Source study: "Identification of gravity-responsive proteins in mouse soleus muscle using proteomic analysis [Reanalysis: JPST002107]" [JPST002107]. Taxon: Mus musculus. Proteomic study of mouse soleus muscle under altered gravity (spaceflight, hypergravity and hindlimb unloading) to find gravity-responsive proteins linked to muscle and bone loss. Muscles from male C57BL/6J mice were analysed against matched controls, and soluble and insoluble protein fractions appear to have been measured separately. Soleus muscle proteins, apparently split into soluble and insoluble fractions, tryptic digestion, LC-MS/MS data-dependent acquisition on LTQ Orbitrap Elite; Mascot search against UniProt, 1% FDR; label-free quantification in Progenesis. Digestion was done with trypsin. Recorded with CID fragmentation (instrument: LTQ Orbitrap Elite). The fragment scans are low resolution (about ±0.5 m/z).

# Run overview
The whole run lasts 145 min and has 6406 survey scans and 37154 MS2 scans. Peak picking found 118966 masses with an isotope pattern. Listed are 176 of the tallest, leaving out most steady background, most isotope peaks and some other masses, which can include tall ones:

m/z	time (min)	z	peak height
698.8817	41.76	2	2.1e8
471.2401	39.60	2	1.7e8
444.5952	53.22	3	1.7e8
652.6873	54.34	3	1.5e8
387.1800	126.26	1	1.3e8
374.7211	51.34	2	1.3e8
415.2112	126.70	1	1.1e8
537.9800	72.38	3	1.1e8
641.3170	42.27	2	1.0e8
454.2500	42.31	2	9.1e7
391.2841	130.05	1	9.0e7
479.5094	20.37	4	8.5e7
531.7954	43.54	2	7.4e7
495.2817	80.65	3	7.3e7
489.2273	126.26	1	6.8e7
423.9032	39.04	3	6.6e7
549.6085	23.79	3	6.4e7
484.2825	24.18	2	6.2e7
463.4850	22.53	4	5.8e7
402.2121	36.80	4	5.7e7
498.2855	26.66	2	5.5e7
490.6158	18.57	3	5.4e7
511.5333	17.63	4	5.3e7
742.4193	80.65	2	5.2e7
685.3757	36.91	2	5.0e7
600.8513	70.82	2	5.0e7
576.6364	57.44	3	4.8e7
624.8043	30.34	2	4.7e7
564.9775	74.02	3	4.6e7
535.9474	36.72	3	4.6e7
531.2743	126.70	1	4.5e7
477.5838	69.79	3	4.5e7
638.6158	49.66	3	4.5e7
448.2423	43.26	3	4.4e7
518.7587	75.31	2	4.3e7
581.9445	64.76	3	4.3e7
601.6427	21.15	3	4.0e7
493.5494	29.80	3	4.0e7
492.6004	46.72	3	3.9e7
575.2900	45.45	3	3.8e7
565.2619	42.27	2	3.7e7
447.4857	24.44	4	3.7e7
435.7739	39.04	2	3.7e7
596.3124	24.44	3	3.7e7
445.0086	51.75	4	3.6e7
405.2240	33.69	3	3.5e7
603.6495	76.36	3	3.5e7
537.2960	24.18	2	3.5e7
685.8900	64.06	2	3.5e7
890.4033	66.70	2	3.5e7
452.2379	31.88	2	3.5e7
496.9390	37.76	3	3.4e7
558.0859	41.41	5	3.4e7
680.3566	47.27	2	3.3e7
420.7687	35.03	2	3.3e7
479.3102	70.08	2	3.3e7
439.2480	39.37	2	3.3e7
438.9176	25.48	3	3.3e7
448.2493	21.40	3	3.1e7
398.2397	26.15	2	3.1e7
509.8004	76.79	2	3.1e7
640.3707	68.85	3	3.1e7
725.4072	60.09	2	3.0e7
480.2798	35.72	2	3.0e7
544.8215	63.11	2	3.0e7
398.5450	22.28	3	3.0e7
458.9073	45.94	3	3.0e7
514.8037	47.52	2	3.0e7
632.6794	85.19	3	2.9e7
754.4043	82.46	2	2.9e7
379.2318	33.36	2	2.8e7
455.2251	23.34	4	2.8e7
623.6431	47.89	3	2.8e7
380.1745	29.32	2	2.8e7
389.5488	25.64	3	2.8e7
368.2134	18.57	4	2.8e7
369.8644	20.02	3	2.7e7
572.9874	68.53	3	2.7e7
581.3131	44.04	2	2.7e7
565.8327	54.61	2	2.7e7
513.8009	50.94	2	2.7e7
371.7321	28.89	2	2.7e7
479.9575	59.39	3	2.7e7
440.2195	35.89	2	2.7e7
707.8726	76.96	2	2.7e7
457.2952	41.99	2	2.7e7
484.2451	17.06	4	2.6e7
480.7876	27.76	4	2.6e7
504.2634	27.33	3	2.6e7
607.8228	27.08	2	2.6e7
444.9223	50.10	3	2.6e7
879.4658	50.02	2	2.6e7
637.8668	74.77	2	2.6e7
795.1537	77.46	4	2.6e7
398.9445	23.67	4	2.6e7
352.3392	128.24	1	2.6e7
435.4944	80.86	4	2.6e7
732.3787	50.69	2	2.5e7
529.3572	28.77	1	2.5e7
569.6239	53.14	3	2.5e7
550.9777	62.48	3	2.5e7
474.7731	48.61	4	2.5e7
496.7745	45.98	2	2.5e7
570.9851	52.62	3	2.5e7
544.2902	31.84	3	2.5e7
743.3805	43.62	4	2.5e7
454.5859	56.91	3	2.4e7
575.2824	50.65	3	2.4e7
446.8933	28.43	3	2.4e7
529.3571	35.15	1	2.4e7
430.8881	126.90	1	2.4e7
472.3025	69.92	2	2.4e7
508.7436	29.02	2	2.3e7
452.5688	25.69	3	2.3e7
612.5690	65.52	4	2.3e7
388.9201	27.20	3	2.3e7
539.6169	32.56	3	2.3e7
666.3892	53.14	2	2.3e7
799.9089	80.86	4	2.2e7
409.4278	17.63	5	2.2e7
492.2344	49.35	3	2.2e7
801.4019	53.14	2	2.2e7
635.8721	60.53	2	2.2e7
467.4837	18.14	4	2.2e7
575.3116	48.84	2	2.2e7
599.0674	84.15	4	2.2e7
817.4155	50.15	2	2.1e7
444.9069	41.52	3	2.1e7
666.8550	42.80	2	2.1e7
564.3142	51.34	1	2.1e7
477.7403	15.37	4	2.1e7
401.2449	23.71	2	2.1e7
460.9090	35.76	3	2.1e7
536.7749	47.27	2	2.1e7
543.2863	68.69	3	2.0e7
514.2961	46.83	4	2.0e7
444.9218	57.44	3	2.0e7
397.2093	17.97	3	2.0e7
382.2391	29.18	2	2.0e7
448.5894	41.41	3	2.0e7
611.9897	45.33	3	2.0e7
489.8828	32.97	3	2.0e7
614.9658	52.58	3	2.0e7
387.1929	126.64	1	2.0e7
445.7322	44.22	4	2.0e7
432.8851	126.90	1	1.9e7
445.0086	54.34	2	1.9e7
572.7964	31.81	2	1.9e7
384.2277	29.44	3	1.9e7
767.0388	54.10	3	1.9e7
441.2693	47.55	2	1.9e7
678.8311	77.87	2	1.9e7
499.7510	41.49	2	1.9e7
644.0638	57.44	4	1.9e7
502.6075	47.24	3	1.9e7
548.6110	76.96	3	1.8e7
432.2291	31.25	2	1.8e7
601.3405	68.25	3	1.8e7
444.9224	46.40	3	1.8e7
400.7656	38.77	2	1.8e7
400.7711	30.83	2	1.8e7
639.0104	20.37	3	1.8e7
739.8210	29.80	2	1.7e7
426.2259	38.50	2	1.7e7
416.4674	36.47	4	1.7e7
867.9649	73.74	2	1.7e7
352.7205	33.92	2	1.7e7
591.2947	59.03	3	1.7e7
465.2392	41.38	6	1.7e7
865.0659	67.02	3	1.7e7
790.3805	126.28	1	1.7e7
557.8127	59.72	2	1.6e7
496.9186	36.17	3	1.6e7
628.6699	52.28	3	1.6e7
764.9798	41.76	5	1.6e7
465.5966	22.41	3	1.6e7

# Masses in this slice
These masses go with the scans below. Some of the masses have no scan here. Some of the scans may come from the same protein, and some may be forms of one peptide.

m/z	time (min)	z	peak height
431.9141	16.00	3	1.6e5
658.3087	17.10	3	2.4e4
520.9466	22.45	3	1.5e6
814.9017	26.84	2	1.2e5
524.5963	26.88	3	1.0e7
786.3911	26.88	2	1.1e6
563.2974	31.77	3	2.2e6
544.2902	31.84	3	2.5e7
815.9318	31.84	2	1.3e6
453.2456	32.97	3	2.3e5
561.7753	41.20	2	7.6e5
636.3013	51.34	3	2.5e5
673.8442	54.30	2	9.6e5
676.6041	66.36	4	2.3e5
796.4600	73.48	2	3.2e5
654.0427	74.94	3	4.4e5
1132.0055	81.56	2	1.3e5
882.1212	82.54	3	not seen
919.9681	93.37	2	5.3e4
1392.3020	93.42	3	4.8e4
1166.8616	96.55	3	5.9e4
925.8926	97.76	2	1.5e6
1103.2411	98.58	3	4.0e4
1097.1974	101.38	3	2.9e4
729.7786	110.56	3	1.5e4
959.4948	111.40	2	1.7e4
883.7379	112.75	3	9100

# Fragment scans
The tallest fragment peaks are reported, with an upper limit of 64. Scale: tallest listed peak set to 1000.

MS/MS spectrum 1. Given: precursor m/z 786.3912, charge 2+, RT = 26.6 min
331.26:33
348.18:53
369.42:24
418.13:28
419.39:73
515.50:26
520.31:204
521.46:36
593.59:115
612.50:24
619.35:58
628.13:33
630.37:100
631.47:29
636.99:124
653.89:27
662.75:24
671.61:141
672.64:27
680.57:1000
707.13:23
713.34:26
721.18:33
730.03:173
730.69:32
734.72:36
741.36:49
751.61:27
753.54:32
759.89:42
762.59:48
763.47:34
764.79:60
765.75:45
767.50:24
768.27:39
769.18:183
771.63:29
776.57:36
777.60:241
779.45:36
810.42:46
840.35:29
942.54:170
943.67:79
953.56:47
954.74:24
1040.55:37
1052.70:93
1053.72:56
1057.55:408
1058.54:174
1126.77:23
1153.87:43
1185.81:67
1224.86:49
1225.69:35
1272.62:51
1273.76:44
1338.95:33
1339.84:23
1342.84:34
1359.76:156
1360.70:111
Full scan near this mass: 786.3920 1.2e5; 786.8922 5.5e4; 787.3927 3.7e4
Match: IVSSKDYC[Carbamidomethyl]VTANSK (confidence 99%)
Fragment ions:
ion	m/z
y3-NH3	331.26
y3	348.18
b4-H2O	369.42
y4	419.39
b5	515.50
y5	520.31
y5 iso1	521.46
y10^2	593.59
b6-H2O	612.50
y6	619.35
b6	630.37
b6 iso1	631.47
y11^2	636.99
y12-H2O^2	671.61
y12^2	680.57
y13^2	730.03
b7-NH3	776.57
parent-H2O^2	777.60
y7	779.45
y8	942.54
y8 iso1	943.67
b8	953.56
b8 iso1	954.74
y9-NH3	1040.55
b9	1052.70
b9 iso1	1053.72
y9	1057.55
y9 iso1	1058.54
b11	1224.86
b11 iso1	1225.69
y11	1272.62
y11 iso1	1273.76
y12	1359.76
y12 iso1	1360.70

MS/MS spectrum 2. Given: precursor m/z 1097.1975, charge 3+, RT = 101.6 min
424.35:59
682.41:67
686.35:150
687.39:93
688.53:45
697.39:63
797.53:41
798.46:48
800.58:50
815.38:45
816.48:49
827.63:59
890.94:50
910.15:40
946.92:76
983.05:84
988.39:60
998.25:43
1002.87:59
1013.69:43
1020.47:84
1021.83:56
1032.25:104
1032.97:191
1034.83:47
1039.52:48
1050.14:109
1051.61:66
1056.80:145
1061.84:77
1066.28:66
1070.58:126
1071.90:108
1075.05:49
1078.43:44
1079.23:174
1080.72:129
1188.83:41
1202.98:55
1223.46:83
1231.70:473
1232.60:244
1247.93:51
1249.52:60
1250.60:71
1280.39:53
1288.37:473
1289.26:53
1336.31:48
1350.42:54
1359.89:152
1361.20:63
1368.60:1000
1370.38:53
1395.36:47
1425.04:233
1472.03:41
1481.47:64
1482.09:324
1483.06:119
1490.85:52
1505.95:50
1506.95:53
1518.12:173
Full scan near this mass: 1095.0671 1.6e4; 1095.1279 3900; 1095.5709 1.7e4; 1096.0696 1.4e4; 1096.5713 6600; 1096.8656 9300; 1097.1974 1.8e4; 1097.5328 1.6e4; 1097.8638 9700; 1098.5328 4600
Match: AAIANLC[Carbamidomethyl]IGDLITAIDGEDTSSM[Oxidation]THLEAQN[Deamidated]K (confidence 45%) / AAIANLC[Carbamidomethyl]IGDLITAIDGEDTSSM[Oxidation]THLEAQ[Deamidated]NK (confidence 25%) / AAIANLC[Carbamidomethyl]IGDLITAIDGEDTSSM[Oxidation]THLEAQNK isolated at M+1 (confidence 10%)
Fragment ions for the first candidate:
ion	m/z
y12^2	682.41
y6-NH3 or a7	686.35
b7-NH3	697.39
b8	827.63
y17^2	946.92
y19^2	1032.97
y29^3	1050.14
y9-H2O	1070.58
y20-H2O^2	1080.72
y23-H2O^2 or y23-NH3^2	1223.46
y23^2	1231.70
y24^2	1288.37
y25-H2O^2	1359.89
y25^2	1368.60
y26^2	1425.04
y27^2	1482.09
y28^2	1518.12

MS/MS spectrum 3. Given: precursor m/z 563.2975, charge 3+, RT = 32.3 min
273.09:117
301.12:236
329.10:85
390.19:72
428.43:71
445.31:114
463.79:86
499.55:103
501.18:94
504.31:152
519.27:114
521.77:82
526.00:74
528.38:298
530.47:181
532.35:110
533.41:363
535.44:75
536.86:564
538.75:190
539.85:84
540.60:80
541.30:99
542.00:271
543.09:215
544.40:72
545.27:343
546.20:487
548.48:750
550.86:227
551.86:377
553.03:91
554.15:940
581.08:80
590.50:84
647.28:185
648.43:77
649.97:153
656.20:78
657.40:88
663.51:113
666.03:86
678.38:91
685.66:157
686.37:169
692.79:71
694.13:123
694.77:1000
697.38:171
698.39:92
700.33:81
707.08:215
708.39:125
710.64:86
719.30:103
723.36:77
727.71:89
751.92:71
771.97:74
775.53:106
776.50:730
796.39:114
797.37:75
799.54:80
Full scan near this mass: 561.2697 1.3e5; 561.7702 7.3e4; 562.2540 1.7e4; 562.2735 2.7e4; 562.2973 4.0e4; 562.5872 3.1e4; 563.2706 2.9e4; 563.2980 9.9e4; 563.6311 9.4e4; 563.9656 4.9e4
Match: HYGGLTGLNK[Carbamidomethyl]AETAAK (confidence 60%) / HYGGLTGLNKAE[Carbamidomethyl]TAAK (confidence 10%)
Too few site-determining ions to place the modification firmly.
Fragment ions for the first candidate:
ion	m/z
a2	273.09
b2	301.12
y4	390.19
y8^2	445.31
y5	519.27
b5	528.38
y10^2	530.47
y11^2	581.08
y6	590.50
b12^2	649.97
y13^2	666.03
b7	686.37
y14^2	694.77
b13^2	700.33
y7	775.53
b8	799.54

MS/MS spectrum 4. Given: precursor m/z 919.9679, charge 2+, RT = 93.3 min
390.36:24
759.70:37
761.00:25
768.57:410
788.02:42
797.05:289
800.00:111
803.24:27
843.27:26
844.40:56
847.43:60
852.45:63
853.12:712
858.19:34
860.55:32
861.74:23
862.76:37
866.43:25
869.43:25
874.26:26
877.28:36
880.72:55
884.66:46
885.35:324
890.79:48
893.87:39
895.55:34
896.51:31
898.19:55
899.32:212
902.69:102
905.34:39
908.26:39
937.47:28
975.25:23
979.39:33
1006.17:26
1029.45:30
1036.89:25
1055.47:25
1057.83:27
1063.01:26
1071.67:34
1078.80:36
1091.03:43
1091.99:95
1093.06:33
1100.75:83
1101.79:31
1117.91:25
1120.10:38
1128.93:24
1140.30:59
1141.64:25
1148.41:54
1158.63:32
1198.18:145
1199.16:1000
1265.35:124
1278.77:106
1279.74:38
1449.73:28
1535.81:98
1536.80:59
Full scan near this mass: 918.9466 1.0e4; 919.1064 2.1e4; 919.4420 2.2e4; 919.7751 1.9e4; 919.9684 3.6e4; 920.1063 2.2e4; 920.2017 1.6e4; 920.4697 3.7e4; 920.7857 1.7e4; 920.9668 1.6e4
Match: [Carbamidomethyl]-VFPLSC[Carbamidomethyl]VVQQYAWGK (confidence 35%)
Fragment ions:
ion	m/z
y3	390.36
y13^2	768.57
b7	860.55
y8	979.39
b12	1449.73
y13	1535.81
y13 iso1	1536.80

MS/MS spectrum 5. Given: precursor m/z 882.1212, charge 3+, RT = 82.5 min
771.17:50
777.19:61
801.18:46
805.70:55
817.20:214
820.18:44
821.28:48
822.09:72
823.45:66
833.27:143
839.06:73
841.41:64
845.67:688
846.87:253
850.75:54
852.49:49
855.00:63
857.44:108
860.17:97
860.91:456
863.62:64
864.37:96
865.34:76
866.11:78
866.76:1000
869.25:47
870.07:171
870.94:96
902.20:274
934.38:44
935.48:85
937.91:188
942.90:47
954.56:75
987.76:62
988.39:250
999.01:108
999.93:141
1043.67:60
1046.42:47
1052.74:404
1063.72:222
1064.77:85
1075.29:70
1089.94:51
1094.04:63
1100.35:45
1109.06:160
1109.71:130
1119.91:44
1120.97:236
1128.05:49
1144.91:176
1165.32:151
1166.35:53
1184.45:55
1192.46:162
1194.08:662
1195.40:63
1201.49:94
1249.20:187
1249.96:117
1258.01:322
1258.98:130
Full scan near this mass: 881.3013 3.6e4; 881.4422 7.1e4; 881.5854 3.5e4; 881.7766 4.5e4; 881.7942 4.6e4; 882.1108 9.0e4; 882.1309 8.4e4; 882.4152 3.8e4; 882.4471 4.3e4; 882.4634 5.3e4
Match: ELLALETALGGQC[Carbamidomethyl]VERQ[Deamidated]DVAEITK (confidence 65%) / ELLALETALGGQ[Deamidated]C[Carbamidomethyl]VERQDVAEITK (confidence 25%)
Too few site-determining ions to place the modification firmly.
Fragment ions for the first candidate:
ion	m/z
b8-H2O	823.45
b8	841.41
y15^2	845.67
b17^2	935.48
y17^2	937.91
b9	954.56
y18^2	988.39
y19^2	1052.74
y20^2	1109.71
y22^2	1201.49
y23^2	1258.01

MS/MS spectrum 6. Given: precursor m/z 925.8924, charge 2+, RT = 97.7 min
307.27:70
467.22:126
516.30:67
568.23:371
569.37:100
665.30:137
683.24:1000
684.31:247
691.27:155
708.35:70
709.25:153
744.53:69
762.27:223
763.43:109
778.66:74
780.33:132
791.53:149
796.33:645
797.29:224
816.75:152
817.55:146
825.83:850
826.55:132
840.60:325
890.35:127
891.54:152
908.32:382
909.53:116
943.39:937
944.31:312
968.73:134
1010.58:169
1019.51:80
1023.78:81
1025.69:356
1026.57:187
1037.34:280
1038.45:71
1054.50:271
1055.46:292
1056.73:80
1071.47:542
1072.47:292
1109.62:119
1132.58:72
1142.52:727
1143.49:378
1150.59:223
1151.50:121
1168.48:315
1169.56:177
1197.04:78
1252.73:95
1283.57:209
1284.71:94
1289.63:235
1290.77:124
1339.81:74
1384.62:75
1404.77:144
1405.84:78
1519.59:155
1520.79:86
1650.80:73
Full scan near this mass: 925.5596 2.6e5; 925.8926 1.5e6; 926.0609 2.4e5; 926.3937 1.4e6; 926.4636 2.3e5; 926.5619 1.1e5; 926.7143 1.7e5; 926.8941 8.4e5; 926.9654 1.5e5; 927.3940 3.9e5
Match: TVMDDFAQFLDTC[Carbamidomethyl]C[Carbamidomethyl]K (confidence 99%)
Fragment ions:
ion	m/z
y2	307.27
y3	467.22
y4	568.23
y4 iso1	569.37
y5-H2O	665.30
y5	683.24
y5 iso1	684.31
b6-H2O	691.27
b6	709.25
b7-H2O	762.27
b7-H2O iso1	763.43
b7	780.33
y6	796.33
y6 iso1	797.29
y13^2	825.83
b8-H2O	890.35
b8	908.32
y7	943.39
y7 iso1	944.31
y8-NH3	1054.50
b9	1055.46
y8	1071.47
y8 iso1	1072.47
y9	1142.52
y9 iso1	1143.49
b10-H2O	1150.59
b10	1168.48
b10 iso1	1169.56
b11	1283.57
b11 iso1	1284.71
y10	1289.63
y10 iso1	1290.77
b12	1384.62
y12	1519.59
y13	1650.80

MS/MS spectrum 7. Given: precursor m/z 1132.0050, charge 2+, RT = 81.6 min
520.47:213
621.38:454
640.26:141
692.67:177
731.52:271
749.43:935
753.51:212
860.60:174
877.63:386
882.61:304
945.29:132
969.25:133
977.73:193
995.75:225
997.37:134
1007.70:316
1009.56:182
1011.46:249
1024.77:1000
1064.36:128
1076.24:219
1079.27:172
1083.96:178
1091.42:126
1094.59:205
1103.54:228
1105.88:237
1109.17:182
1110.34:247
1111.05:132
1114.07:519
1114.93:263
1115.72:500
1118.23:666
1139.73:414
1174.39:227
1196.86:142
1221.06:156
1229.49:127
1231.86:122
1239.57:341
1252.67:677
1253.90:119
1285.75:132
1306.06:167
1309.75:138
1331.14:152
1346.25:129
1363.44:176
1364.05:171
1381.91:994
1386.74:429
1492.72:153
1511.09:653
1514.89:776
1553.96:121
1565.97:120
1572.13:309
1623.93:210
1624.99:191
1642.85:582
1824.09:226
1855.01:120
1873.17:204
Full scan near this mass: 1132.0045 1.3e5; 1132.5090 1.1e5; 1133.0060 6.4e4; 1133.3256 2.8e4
Match: FYEAELEELDFQGATEESR (confidence 99%)
Fragment ions:
ion	m/z
y4	520.47
y5	621.38
b5	640.26
y6	692.67
y7-H2O	731.52
y7	749.43
b6	753.51
y8-NH3	860.60
y8	877.63
b7	882.61
b8	1011.46
y9	1024.77
y10	1139.73
b10	1239.57
y11	1252.67
y12	1381.91
b11	1386.74
y13	1511.09
b12	1514.89
b13-H2O	1553.96
b13	1572.13
y14	1623.93
b14	1642.85
y16	1824.09
b16-H2O	1855.01
b16	1873.17

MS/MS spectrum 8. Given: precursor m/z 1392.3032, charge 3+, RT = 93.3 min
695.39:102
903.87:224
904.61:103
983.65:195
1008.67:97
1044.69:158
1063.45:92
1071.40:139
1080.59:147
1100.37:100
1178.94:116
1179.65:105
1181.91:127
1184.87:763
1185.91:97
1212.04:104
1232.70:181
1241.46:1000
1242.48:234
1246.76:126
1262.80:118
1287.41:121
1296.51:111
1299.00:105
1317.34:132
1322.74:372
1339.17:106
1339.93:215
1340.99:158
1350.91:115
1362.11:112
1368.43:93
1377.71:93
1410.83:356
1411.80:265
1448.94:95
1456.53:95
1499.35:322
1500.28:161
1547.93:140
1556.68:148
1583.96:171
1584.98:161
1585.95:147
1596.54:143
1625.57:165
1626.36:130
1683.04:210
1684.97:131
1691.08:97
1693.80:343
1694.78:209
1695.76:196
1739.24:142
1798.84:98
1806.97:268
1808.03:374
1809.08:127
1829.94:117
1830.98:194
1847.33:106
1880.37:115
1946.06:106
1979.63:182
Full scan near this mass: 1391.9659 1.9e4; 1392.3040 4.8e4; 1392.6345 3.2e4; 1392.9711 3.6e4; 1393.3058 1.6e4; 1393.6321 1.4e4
Match: AHC[Carbamidomethyl]LSEVEHDTMPADLPAIAADFVEDQ[Deamidated]EVC[Carbamidomethyl]KNYAEAK (confidence 35%)
Fragment ions:
ion	m/z
y6	695.39
y8	983.65
y18^2 or b19^2	1044.69
b9	1063.45
b20-H2O^2	1071.40
y21^2	1184.87
y22^2	1241.46
b23^2	1246.76
b24-H2O^2	1287.41
b24^2	1296.51
y11-H2O	1322.74
b12	1410.83
b12 iso1	1411.80
y26^2	1448.94
y27^2	1499.35
y29^2	1625.57
b15	1693.80
b15 iso1	1694.78
b16	1806.97
y15	1830.98
y16	1946.06
b35^2	1979.63

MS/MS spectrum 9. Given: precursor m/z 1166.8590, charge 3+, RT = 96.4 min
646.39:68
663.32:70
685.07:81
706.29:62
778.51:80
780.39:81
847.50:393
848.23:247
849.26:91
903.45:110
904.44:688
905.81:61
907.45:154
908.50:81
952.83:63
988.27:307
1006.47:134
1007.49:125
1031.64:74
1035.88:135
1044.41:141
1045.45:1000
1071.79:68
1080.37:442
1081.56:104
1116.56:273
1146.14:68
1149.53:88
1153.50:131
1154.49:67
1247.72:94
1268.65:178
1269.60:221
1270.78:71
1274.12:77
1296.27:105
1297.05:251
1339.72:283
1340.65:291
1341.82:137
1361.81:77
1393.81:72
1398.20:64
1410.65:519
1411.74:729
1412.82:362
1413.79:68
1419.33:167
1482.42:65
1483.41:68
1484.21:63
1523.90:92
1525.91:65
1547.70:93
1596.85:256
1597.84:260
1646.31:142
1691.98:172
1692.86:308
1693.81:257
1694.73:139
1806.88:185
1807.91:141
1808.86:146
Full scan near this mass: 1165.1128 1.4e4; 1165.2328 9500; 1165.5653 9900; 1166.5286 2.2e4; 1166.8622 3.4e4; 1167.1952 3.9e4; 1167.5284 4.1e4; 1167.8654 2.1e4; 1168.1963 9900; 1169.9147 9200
Match: unassigned

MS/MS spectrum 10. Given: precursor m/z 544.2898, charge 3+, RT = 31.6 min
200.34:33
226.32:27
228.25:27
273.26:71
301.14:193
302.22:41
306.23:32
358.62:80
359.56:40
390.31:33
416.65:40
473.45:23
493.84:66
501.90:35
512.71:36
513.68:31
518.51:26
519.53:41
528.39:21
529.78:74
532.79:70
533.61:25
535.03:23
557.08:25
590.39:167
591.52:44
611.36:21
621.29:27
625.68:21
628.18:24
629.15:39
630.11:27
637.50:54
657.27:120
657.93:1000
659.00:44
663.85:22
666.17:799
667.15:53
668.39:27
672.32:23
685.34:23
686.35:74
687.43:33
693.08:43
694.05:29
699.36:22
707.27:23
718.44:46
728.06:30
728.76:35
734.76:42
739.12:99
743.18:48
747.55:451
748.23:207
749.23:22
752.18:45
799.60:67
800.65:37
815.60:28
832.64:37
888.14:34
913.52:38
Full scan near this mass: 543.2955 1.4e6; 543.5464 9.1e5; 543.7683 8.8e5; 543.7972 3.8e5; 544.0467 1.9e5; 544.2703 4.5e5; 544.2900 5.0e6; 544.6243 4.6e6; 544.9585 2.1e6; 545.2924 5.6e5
Match: HYGGLTGLNKAETAAK (confidence 99%)
Fragment ions:
ion	m/z
b2	301.14
y4	390.31
y10^2	501.90
b5	528.39
y6	590.39
y6 iso1	591.52
b6-H2O	611.36
y13^2	637.50
y14-H2O^2 or y14-NH3^2	657.27
y14^2	666.17
b7	686.35
b7 iso1	687.43
y7	718.44
y15-NH3^2	739.12
y15^2	747.55
b9	913.52

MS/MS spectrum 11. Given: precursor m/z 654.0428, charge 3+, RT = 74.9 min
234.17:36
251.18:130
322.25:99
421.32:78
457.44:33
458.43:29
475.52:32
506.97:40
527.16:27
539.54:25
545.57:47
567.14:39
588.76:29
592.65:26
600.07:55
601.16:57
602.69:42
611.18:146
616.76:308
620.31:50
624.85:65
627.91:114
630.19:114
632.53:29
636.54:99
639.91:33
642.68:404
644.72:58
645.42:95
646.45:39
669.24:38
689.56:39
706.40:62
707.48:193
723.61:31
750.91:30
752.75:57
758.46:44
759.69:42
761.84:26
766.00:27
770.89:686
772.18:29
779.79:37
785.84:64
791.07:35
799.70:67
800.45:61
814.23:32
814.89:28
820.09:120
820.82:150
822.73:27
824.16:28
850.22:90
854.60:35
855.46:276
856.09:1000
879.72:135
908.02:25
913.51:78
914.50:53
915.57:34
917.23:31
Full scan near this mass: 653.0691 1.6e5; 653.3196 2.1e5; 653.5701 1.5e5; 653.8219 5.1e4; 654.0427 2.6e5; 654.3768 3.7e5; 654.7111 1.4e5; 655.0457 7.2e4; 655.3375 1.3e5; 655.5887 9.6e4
Match: LHAVPSQGLWLLGLRDGK (confidence 90%)
Fragment ions:
ion	m/z
b2	251.18
b3	322.25
b4	421.32
y17^3	616.76
y6	645.42
y6 iso1	646.45
y7	758.46
y14^2	770.89
y15^2	820.09
y16^2	855.46

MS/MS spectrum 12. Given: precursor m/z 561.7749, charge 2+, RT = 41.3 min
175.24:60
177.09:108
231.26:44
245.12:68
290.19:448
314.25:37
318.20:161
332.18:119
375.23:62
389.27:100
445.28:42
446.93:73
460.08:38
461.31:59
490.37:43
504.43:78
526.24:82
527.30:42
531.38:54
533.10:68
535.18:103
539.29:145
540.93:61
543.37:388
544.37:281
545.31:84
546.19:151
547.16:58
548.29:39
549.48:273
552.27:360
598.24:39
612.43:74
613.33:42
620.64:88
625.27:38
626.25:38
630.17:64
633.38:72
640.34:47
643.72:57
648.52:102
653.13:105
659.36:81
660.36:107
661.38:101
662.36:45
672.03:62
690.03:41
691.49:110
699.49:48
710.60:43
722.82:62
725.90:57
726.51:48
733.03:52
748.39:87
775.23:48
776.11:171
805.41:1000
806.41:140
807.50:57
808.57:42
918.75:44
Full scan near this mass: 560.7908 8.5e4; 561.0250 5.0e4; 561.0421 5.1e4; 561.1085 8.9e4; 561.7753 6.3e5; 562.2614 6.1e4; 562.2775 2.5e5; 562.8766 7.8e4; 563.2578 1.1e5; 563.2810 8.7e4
Match: [Carbamidomethyl]-FLGDEETVR (confidence 85%)
Fragment ions:
ion	m/z
y1	175.24
a1	177.09
a2	290.19
b2	318.20
b4	490.37
y4	504.43
y5	633.38
y6 or b6	748.39
y7	805.41
y7 iso1	806.41

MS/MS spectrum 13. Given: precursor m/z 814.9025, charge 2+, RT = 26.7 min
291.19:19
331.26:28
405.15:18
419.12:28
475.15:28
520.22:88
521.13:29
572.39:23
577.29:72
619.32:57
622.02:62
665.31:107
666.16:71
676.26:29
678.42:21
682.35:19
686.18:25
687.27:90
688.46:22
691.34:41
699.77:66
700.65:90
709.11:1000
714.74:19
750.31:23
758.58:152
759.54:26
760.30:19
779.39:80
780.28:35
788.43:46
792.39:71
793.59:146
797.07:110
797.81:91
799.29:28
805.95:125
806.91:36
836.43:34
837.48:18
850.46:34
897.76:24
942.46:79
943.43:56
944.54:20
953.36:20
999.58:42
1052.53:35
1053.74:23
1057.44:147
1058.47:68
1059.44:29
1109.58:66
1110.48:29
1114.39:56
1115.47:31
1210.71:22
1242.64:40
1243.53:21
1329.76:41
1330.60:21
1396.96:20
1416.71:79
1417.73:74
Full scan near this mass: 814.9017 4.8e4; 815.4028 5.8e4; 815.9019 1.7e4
Compared with scan 1, this peptide measures about 57.02 Da heavier. Recurring here: that scan's y4, y5, y6, y7, y8 and y9. Shifted by that mass, divided by the ion's charge: scan 1's b5 to 572.39, b6 to 687.27, b9 to 1109.58, y11^2 to 665.31, y12 to 1416.71.
Match: IVSSK[Carbamidomethyl]DYC[Carbamidomethyl]VTANSK (confidence 70%)
Fragment ions:
ion	m/z
y3-NH3	331.26
y4	419.12
y5	520.22
y5 iso1	521.13
b5	572.39
y6	619.32
y11^2	665.31
b6	687.27
b6 iso1	688.46
y12^2	709.11
y13^2	758.58
y7	779.39
y7 iso1	780.28
parent-H2O^2	805.95
b7	850.46
y8	942.46
y8 iso1	943.43
y9	1057.44
y9 iso1	1058.47
b9	1109.58
b9 iso1	1110.48
b10	1210.71
y10	1242.64
y10 iso1	1243.53
y12	1416.71
y12 iso1	1417.73

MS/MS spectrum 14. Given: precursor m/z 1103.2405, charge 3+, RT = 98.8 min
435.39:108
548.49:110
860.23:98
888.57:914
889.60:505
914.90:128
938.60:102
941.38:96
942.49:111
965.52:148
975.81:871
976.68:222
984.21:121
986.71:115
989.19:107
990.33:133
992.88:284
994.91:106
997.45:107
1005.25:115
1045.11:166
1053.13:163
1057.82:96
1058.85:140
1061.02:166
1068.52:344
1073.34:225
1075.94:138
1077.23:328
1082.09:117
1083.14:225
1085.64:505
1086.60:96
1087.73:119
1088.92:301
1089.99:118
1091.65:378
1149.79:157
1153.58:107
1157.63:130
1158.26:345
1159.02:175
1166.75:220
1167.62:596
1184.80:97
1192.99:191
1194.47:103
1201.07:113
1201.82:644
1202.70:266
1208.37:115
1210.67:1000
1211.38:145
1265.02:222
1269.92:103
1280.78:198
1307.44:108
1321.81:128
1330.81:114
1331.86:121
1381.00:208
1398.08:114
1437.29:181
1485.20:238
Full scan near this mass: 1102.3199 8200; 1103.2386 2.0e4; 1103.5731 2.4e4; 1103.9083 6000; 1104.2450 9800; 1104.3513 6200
Match: QAGVATKGPNEYIQEIEFENLSPGSVIIFR isolated at M+1 (confidence 70%)
Fragment ions:
ion	m/z
y3	435.39
y4	548.49
y8	888.57
y8 iso1	889.60
y9	975.81
y9 iso1	976.68
b19^2	1053.13
y10	1088.92
y10 iso1	1089.99
b21^2	1166.75
y11-H2O	1184.80
b25-H2O^2	1321.81
b25^2	1330.81
y12	1331.86

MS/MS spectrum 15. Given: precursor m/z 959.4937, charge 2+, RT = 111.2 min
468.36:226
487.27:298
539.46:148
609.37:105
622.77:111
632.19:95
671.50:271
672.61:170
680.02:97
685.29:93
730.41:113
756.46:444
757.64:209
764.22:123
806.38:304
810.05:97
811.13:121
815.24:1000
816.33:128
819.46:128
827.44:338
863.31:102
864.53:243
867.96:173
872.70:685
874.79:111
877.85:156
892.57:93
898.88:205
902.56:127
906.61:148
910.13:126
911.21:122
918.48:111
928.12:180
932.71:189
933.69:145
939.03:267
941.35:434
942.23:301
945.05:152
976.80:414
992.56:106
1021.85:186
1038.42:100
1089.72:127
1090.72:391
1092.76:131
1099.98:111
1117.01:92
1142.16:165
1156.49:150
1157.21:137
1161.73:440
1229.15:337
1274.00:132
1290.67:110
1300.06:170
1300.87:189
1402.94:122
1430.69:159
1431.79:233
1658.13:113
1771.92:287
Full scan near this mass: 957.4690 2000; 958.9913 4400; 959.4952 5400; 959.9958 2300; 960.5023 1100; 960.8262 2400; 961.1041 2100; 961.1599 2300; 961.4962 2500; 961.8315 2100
Match: [Carbamyl]-MDPLQEANGTFALNLLK (confidence 80%)
Fragment ions:
ion	m/z
y4	487.27
y6	671.50
y15^2	815.24
y16^2	872.70
y8-NH3	902.56
y9	976.80
y10	1090.72
y11	1161.73
y12	1290.67
b13	1431.79
b16	1771.92

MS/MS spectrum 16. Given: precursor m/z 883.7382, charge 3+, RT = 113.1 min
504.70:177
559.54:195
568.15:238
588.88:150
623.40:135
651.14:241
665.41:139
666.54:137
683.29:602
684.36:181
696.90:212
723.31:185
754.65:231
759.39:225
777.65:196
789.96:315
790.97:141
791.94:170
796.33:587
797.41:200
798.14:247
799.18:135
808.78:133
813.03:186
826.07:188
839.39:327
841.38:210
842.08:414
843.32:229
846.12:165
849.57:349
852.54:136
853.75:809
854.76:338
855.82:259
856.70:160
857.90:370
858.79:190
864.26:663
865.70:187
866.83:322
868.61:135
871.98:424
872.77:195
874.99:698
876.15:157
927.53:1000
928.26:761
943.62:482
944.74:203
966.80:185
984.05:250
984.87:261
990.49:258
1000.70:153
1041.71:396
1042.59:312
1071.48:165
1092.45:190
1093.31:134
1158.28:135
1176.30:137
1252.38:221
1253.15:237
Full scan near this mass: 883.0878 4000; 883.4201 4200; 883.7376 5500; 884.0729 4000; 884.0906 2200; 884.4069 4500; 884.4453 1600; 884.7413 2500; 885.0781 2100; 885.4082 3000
Match: ATAEQLK[Carbamidomethyl]TVMDDFAQFLDTC[Carbamidomethyl]C[Carbamidomethyl]K (confidence 25%) / [Carbamidomethyl]-ATAEQLKTVMDDFAQFLDTC[Carbamidomethyl]C[Carbamidomethyl]K (confidence 20%) / ATAEQLKTVM[Carbamidomethyl]DDFAQFLDTC[Carbamidomethyl]C[Carbamidomethyl]K (confidence 10%) / ATAEQLKTVMD[Carbamidomethyl]DFAQFLDTC[Carbamidomethyl]C[Carbamidomethyl]K (confidence 10%)
Too few site-determining ions to place the modification firmly.
Fragment ions for the first candidate:
ion	m/z
y4	568.15
b11^2	623.40
y5	683.29
y5 iso1	684.36
b13^2	754.65
b14^2	789.96
y6	796.33
y6 iso1	797.41
y13^2	826.07
b15^2	853.75
b16^2	927.53
y7	943.62
y7 iso1	944.74
b17^2	984.05
b18^2	1041.71
y8	1071.48
b21^2	1252.38

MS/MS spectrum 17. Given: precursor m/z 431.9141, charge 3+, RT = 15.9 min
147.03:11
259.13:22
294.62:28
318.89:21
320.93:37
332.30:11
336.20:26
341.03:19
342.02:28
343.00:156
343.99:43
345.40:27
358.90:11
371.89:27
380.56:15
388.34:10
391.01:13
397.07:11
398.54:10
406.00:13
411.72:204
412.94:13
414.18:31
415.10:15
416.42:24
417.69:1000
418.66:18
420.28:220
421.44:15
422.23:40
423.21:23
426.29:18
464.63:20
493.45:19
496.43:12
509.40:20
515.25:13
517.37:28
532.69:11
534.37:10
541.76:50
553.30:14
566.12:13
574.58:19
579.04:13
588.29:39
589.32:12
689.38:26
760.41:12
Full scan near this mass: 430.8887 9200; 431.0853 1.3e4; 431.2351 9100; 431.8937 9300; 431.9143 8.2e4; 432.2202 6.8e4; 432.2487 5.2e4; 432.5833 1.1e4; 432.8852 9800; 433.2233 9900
Match: HK[Carbamyl]PKATAEQLK (confidence 20%) / [Carbamyl]-HKPKATAEQLK (confidence 15%)
Too few site-determining ions to place the modification firmly.
Fragment ions for the first candidate:
ion	m/z
y6-H2O^2	336.20
y7-H2O^2	371.89
y5	588.29
y5 iso1	589.32
y6	689.38

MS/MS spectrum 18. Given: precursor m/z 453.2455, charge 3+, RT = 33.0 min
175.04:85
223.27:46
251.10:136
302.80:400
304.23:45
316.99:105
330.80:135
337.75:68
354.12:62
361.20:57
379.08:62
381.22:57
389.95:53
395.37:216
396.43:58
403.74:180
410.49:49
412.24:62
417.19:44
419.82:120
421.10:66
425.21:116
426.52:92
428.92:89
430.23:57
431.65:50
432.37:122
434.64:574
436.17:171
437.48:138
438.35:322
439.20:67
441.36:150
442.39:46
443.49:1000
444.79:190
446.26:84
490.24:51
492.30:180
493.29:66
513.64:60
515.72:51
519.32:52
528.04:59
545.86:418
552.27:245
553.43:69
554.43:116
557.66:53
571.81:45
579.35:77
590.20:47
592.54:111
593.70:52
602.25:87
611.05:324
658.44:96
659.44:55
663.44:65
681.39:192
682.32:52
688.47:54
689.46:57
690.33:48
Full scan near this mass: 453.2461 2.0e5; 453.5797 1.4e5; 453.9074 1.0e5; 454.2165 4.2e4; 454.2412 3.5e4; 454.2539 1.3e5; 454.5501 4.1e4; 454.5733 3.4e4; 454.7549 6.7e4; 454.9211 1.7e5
Match: HLQLK[Carbamidomethyl]ETFER (confidence 75%)
Fragment ions:
ion	m/z
y1	175.04
b2	251.10
y2	304.23
b3-H2O	361.20
b3	379.08
b6^2	403.74
y7^2	490.24
b4	492.30
b4 iso1	493.29
y4	552.27
y4 iso1	553.43
y8^2	554.43
b9^2	592.54
y9^2	611.05
y5	681.39
y5 iso1	682.32

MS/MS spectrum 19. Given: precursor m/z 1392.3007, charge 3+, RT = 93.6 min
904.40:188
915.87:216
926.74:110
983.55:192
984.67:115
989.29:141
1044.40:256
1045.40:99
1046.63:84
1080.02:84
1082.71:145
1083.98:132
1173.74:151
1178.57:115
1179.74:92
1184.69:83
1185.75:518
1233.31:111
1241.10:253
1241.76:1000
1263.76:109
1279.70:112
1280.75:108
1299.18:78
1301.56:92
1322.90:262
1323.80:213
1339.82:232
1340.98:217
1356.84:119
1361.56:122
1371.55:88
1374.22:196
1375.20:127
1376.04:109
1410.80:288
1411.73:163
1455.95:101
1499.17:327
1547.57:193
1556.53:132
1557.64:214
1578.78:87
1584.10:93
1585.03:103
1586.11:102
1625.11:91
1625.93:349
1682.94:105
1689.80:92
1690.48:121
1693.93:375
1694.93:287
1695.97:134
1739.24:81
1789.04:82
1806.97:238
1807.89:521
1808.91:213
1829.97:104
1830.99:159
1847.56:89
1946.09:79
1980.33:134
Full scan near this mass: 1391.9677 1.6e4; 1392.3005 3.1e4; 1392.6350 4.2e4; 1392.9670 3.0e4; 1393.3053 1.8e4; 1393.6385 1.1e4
Match: AHC[Carbamidomethyl]LSEVEHDTMPADLPAIAADFVEDQ[Deamidated]EVC[Carbamidomethyl]KNYAEAK (confidence 45%) / AHC[Carbamidomethyl]LSEVEHDTMPADLPAIAADFVEDQEVC[Carbamidomethyl]KN[Deamidated]YAEAK (confidence 30%)
Too few site-determining ions to place the modification firmly.
Fragment ions for the first candidate:
ion	m/z
b8	926.74
y8	983.55
y8 iso1	984.67
y9	1082.71
b10	1178.57
b10 iso1	1179.74
y22^2	1241.76
b11	1279.70
b11 iso1	1280.75
y23^2	1299.18
b12	1410.80
b12 iso1	1411.73
y12	1455.95
y27^2	1499.17
b28^2	1547.57
b14	1578.78
y13	1585.03
y13 iso1	1586.11
y30^2	1689.80
b15	1693.93
b15 iso1	1694.93
b16-H2O or b32-H2O^2	1789.04
b16	1806.97
y15	1830.99
y33^2	1847.56
y16	1946.09

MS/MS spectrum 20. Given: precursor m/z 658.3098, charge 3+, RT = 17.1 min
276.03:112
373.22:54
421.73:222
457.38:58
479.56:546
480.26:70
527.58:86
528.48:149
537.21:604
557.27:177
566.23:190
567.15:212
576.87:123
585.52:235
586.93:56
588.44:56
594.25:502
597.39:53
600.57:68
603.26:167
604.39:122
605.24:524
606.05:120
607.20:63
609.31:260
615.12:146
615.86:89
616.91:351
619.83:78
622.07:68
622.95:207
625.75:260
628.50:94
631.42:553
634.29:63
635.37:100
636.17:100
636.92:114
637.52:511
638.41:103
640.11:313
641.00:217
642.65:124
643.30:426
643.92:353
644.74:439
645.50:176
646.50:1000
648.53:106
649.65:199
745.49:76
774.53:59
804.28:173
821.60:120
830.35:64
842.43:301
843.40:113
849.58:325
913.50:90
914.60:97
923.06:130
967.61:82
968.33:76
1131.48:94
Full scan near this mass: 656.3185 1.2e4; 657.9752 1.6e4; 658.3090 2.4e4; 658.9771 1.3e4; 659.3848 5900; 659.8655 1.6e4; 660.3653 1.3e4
Match: [Carbamidomethyl]-RVEC[Carbamidomethyl]SDQKAPPAGEDTR (confidence 45%) / RVE[Carbamidomethyl]C[Carbamidomethyl]SDQKAPPAGEDTR (confidence 15%)
Too few site-determining ions to place the modification firmly.
Fragment ions for the first candidate:
ion	m/z
y2	276.03
y8^2	421.73
y9^2	457.38
b14^3	528.48
b9-H2O^2	557.27
b9^2	566.23
y11^2	585.52
b16^3	600.57
b10^2	615.12
y12^2	643.30
y6	648.53
y7	745.49
b6	804.28
y8	842.43
y8 iso1	843.40
b15^2	849.58
y9	913.50
b9	1131.48

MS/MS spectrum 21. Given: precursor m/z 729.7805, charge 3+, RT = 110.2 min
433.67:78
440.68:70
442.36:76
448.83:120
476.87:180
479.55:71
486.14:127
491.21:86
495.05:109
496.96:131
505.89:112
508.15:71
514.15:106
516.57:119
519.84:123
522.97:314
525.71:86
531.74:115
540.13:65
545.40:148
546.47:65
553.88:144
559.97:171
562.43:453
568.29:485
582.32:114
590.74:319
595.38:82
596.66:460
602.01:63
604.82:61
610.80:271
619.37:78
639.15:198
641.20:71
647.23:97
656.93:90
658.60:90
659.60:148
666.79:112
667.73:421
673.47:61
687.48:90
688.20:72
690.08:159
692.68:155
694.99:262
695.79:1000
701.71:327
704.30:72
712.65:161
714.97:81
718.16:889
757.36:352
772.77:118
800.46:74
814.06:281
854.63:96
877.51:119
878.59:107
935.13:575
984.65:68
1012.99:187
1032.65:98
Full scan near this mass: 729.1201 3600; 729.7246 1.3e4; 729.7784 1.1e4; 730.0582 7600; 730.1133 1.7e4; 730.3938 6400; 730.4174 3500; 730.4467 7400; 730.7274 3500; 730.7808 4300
Match: unidentified

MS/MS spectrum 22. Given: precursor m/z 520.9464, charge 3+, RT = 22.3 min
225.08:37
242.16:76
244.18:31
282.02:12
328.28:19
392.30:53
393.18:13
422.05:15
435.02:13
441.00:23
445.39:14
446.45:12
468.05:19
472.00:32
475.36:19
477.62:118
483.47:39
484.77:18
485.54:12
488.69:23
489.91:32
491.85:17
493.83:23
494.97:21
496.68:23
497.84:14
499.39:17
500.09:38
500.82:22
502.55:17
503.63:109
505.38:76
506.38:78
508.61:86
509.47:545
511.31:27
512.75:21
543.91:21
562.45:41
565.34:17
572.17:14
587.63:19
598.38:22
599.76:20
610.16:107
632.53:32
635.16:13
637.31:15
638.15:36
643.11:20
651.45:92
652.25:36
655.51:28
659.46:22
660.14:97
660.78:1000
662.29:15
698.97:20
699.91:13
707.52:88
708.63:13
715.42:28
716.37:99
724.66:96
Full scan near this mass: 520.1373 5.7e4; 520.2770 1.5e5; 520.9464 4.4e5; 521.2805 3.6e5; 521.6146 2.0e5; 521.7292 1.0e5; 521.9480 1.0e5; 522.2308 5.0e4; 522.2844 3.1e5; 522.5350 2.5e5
Match: unidentified

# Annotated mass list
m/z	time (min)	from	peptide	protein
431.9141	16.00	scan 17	HK[Carbamyl]PKATAEQLK (only a guess)	Alb, if the peptide is right
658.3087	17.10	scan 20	[Carbamidomethyl]-RVEC[Carbamidomethyl]SDQKAPPAGEDTR (only a guess)	Trim72, if the peptide is right
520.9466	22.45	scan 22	unassigned	-
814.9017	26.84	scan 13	IVSSK[Carbamidomethyl]DYC[Carbamidomethyl]VTANSK (uncertain)	Ldha, if the peptide is right
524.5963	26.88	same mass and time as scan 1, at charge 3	IVSSKDYC[Carbamidomethyl]VTANSK	Ldha
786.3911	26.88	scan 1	IVSSKDYC[Carbamidomethyl]VTANSK	Ldha
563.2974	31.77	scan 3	HYGGLTGLNK[Carbamidomethyl]AETAAK (uncertain)	Pgam2 (or a close relative), if the peptide is right
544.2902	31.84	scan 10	HYGGLTGLNKAETAAK	Pgam2 (or a close relative)
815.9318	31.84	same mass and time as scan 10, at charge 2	HYGGLTGLNKAETAAK	Pgam2 (or a close relative)
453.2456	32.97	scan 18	HLQLK[Carbamidomethyl]ETFER (uncertain)	Mybpc1, if the peptide is right
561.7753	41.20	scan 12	[Carbamidomethyl]-FLGDEETVR	Pgam2 (or a close relative)
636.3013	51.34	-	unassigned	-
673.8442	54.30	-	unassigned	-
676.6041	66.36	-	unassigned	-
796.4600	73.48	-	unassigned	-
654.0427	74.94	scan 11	LHAVPSQGLWLLGLRDGK	Trim72
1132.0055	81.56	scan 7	FYEAELEELDFQGATEESR	Serpinb6
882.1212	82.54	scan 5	ELLALETALGGQC[Carbamidomethyl]VERQ[Deamidated]DVAEITK (site uncertain)	Tcap
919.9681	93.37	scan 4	[Carbamidomethyl]-VFPLSC[Carbamidomethyl]VVQQYAWGK (only a guess)	Mpi, if the peptide is right
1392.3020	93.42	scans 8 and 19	AHC[Carbamidomethyl]LSEVEHDTMPADLPAIAADFVEDQ[Deamidated]EVC[Carbamidomethyl]KNYAEAK (only a guess)	Alb, if the peptide is right
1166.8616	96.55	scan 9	unassigned	-
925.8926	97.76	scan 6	TVMDDFAQFLDTC[Carbamidomethyl]C[Carbamidomethyl]K	Alb
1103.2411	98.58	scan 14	QAGVATKGPNEYIQEIEFENLSPGSVIIFR isolated at M+1 (uncertain)	Agl, if the peptide is right
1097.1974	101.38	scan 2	AAIANLC[Carbamidomethyl]IGDLITAIDGEDTSSM[Oxidation]THLEAQN[Deamidated]K (modification uncertain)	Pdlim1
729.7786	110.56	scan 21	unassigned	-
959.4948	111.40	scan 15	[Carbamyl]-MDPLQEANGTFALNLLK (uncertain)	Serpinb6, if the peptide is right
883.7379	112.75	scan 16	ATAEQLK[Carbamidomethyl]TVMDDFAQFLDTC[Carbamidomethyl]C[Carbamidomethyl]K (only a guess)	Alb, if the peptide is right

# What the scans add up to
- Scans 10 and 12: 2 peptides of Phosphoglycerate mutase 2 (Pgam2, O70250). These scans cover residues 91-106 and 232-240 of its 253 residues. Each could also come from a close relative. Scan 3 may belong here too.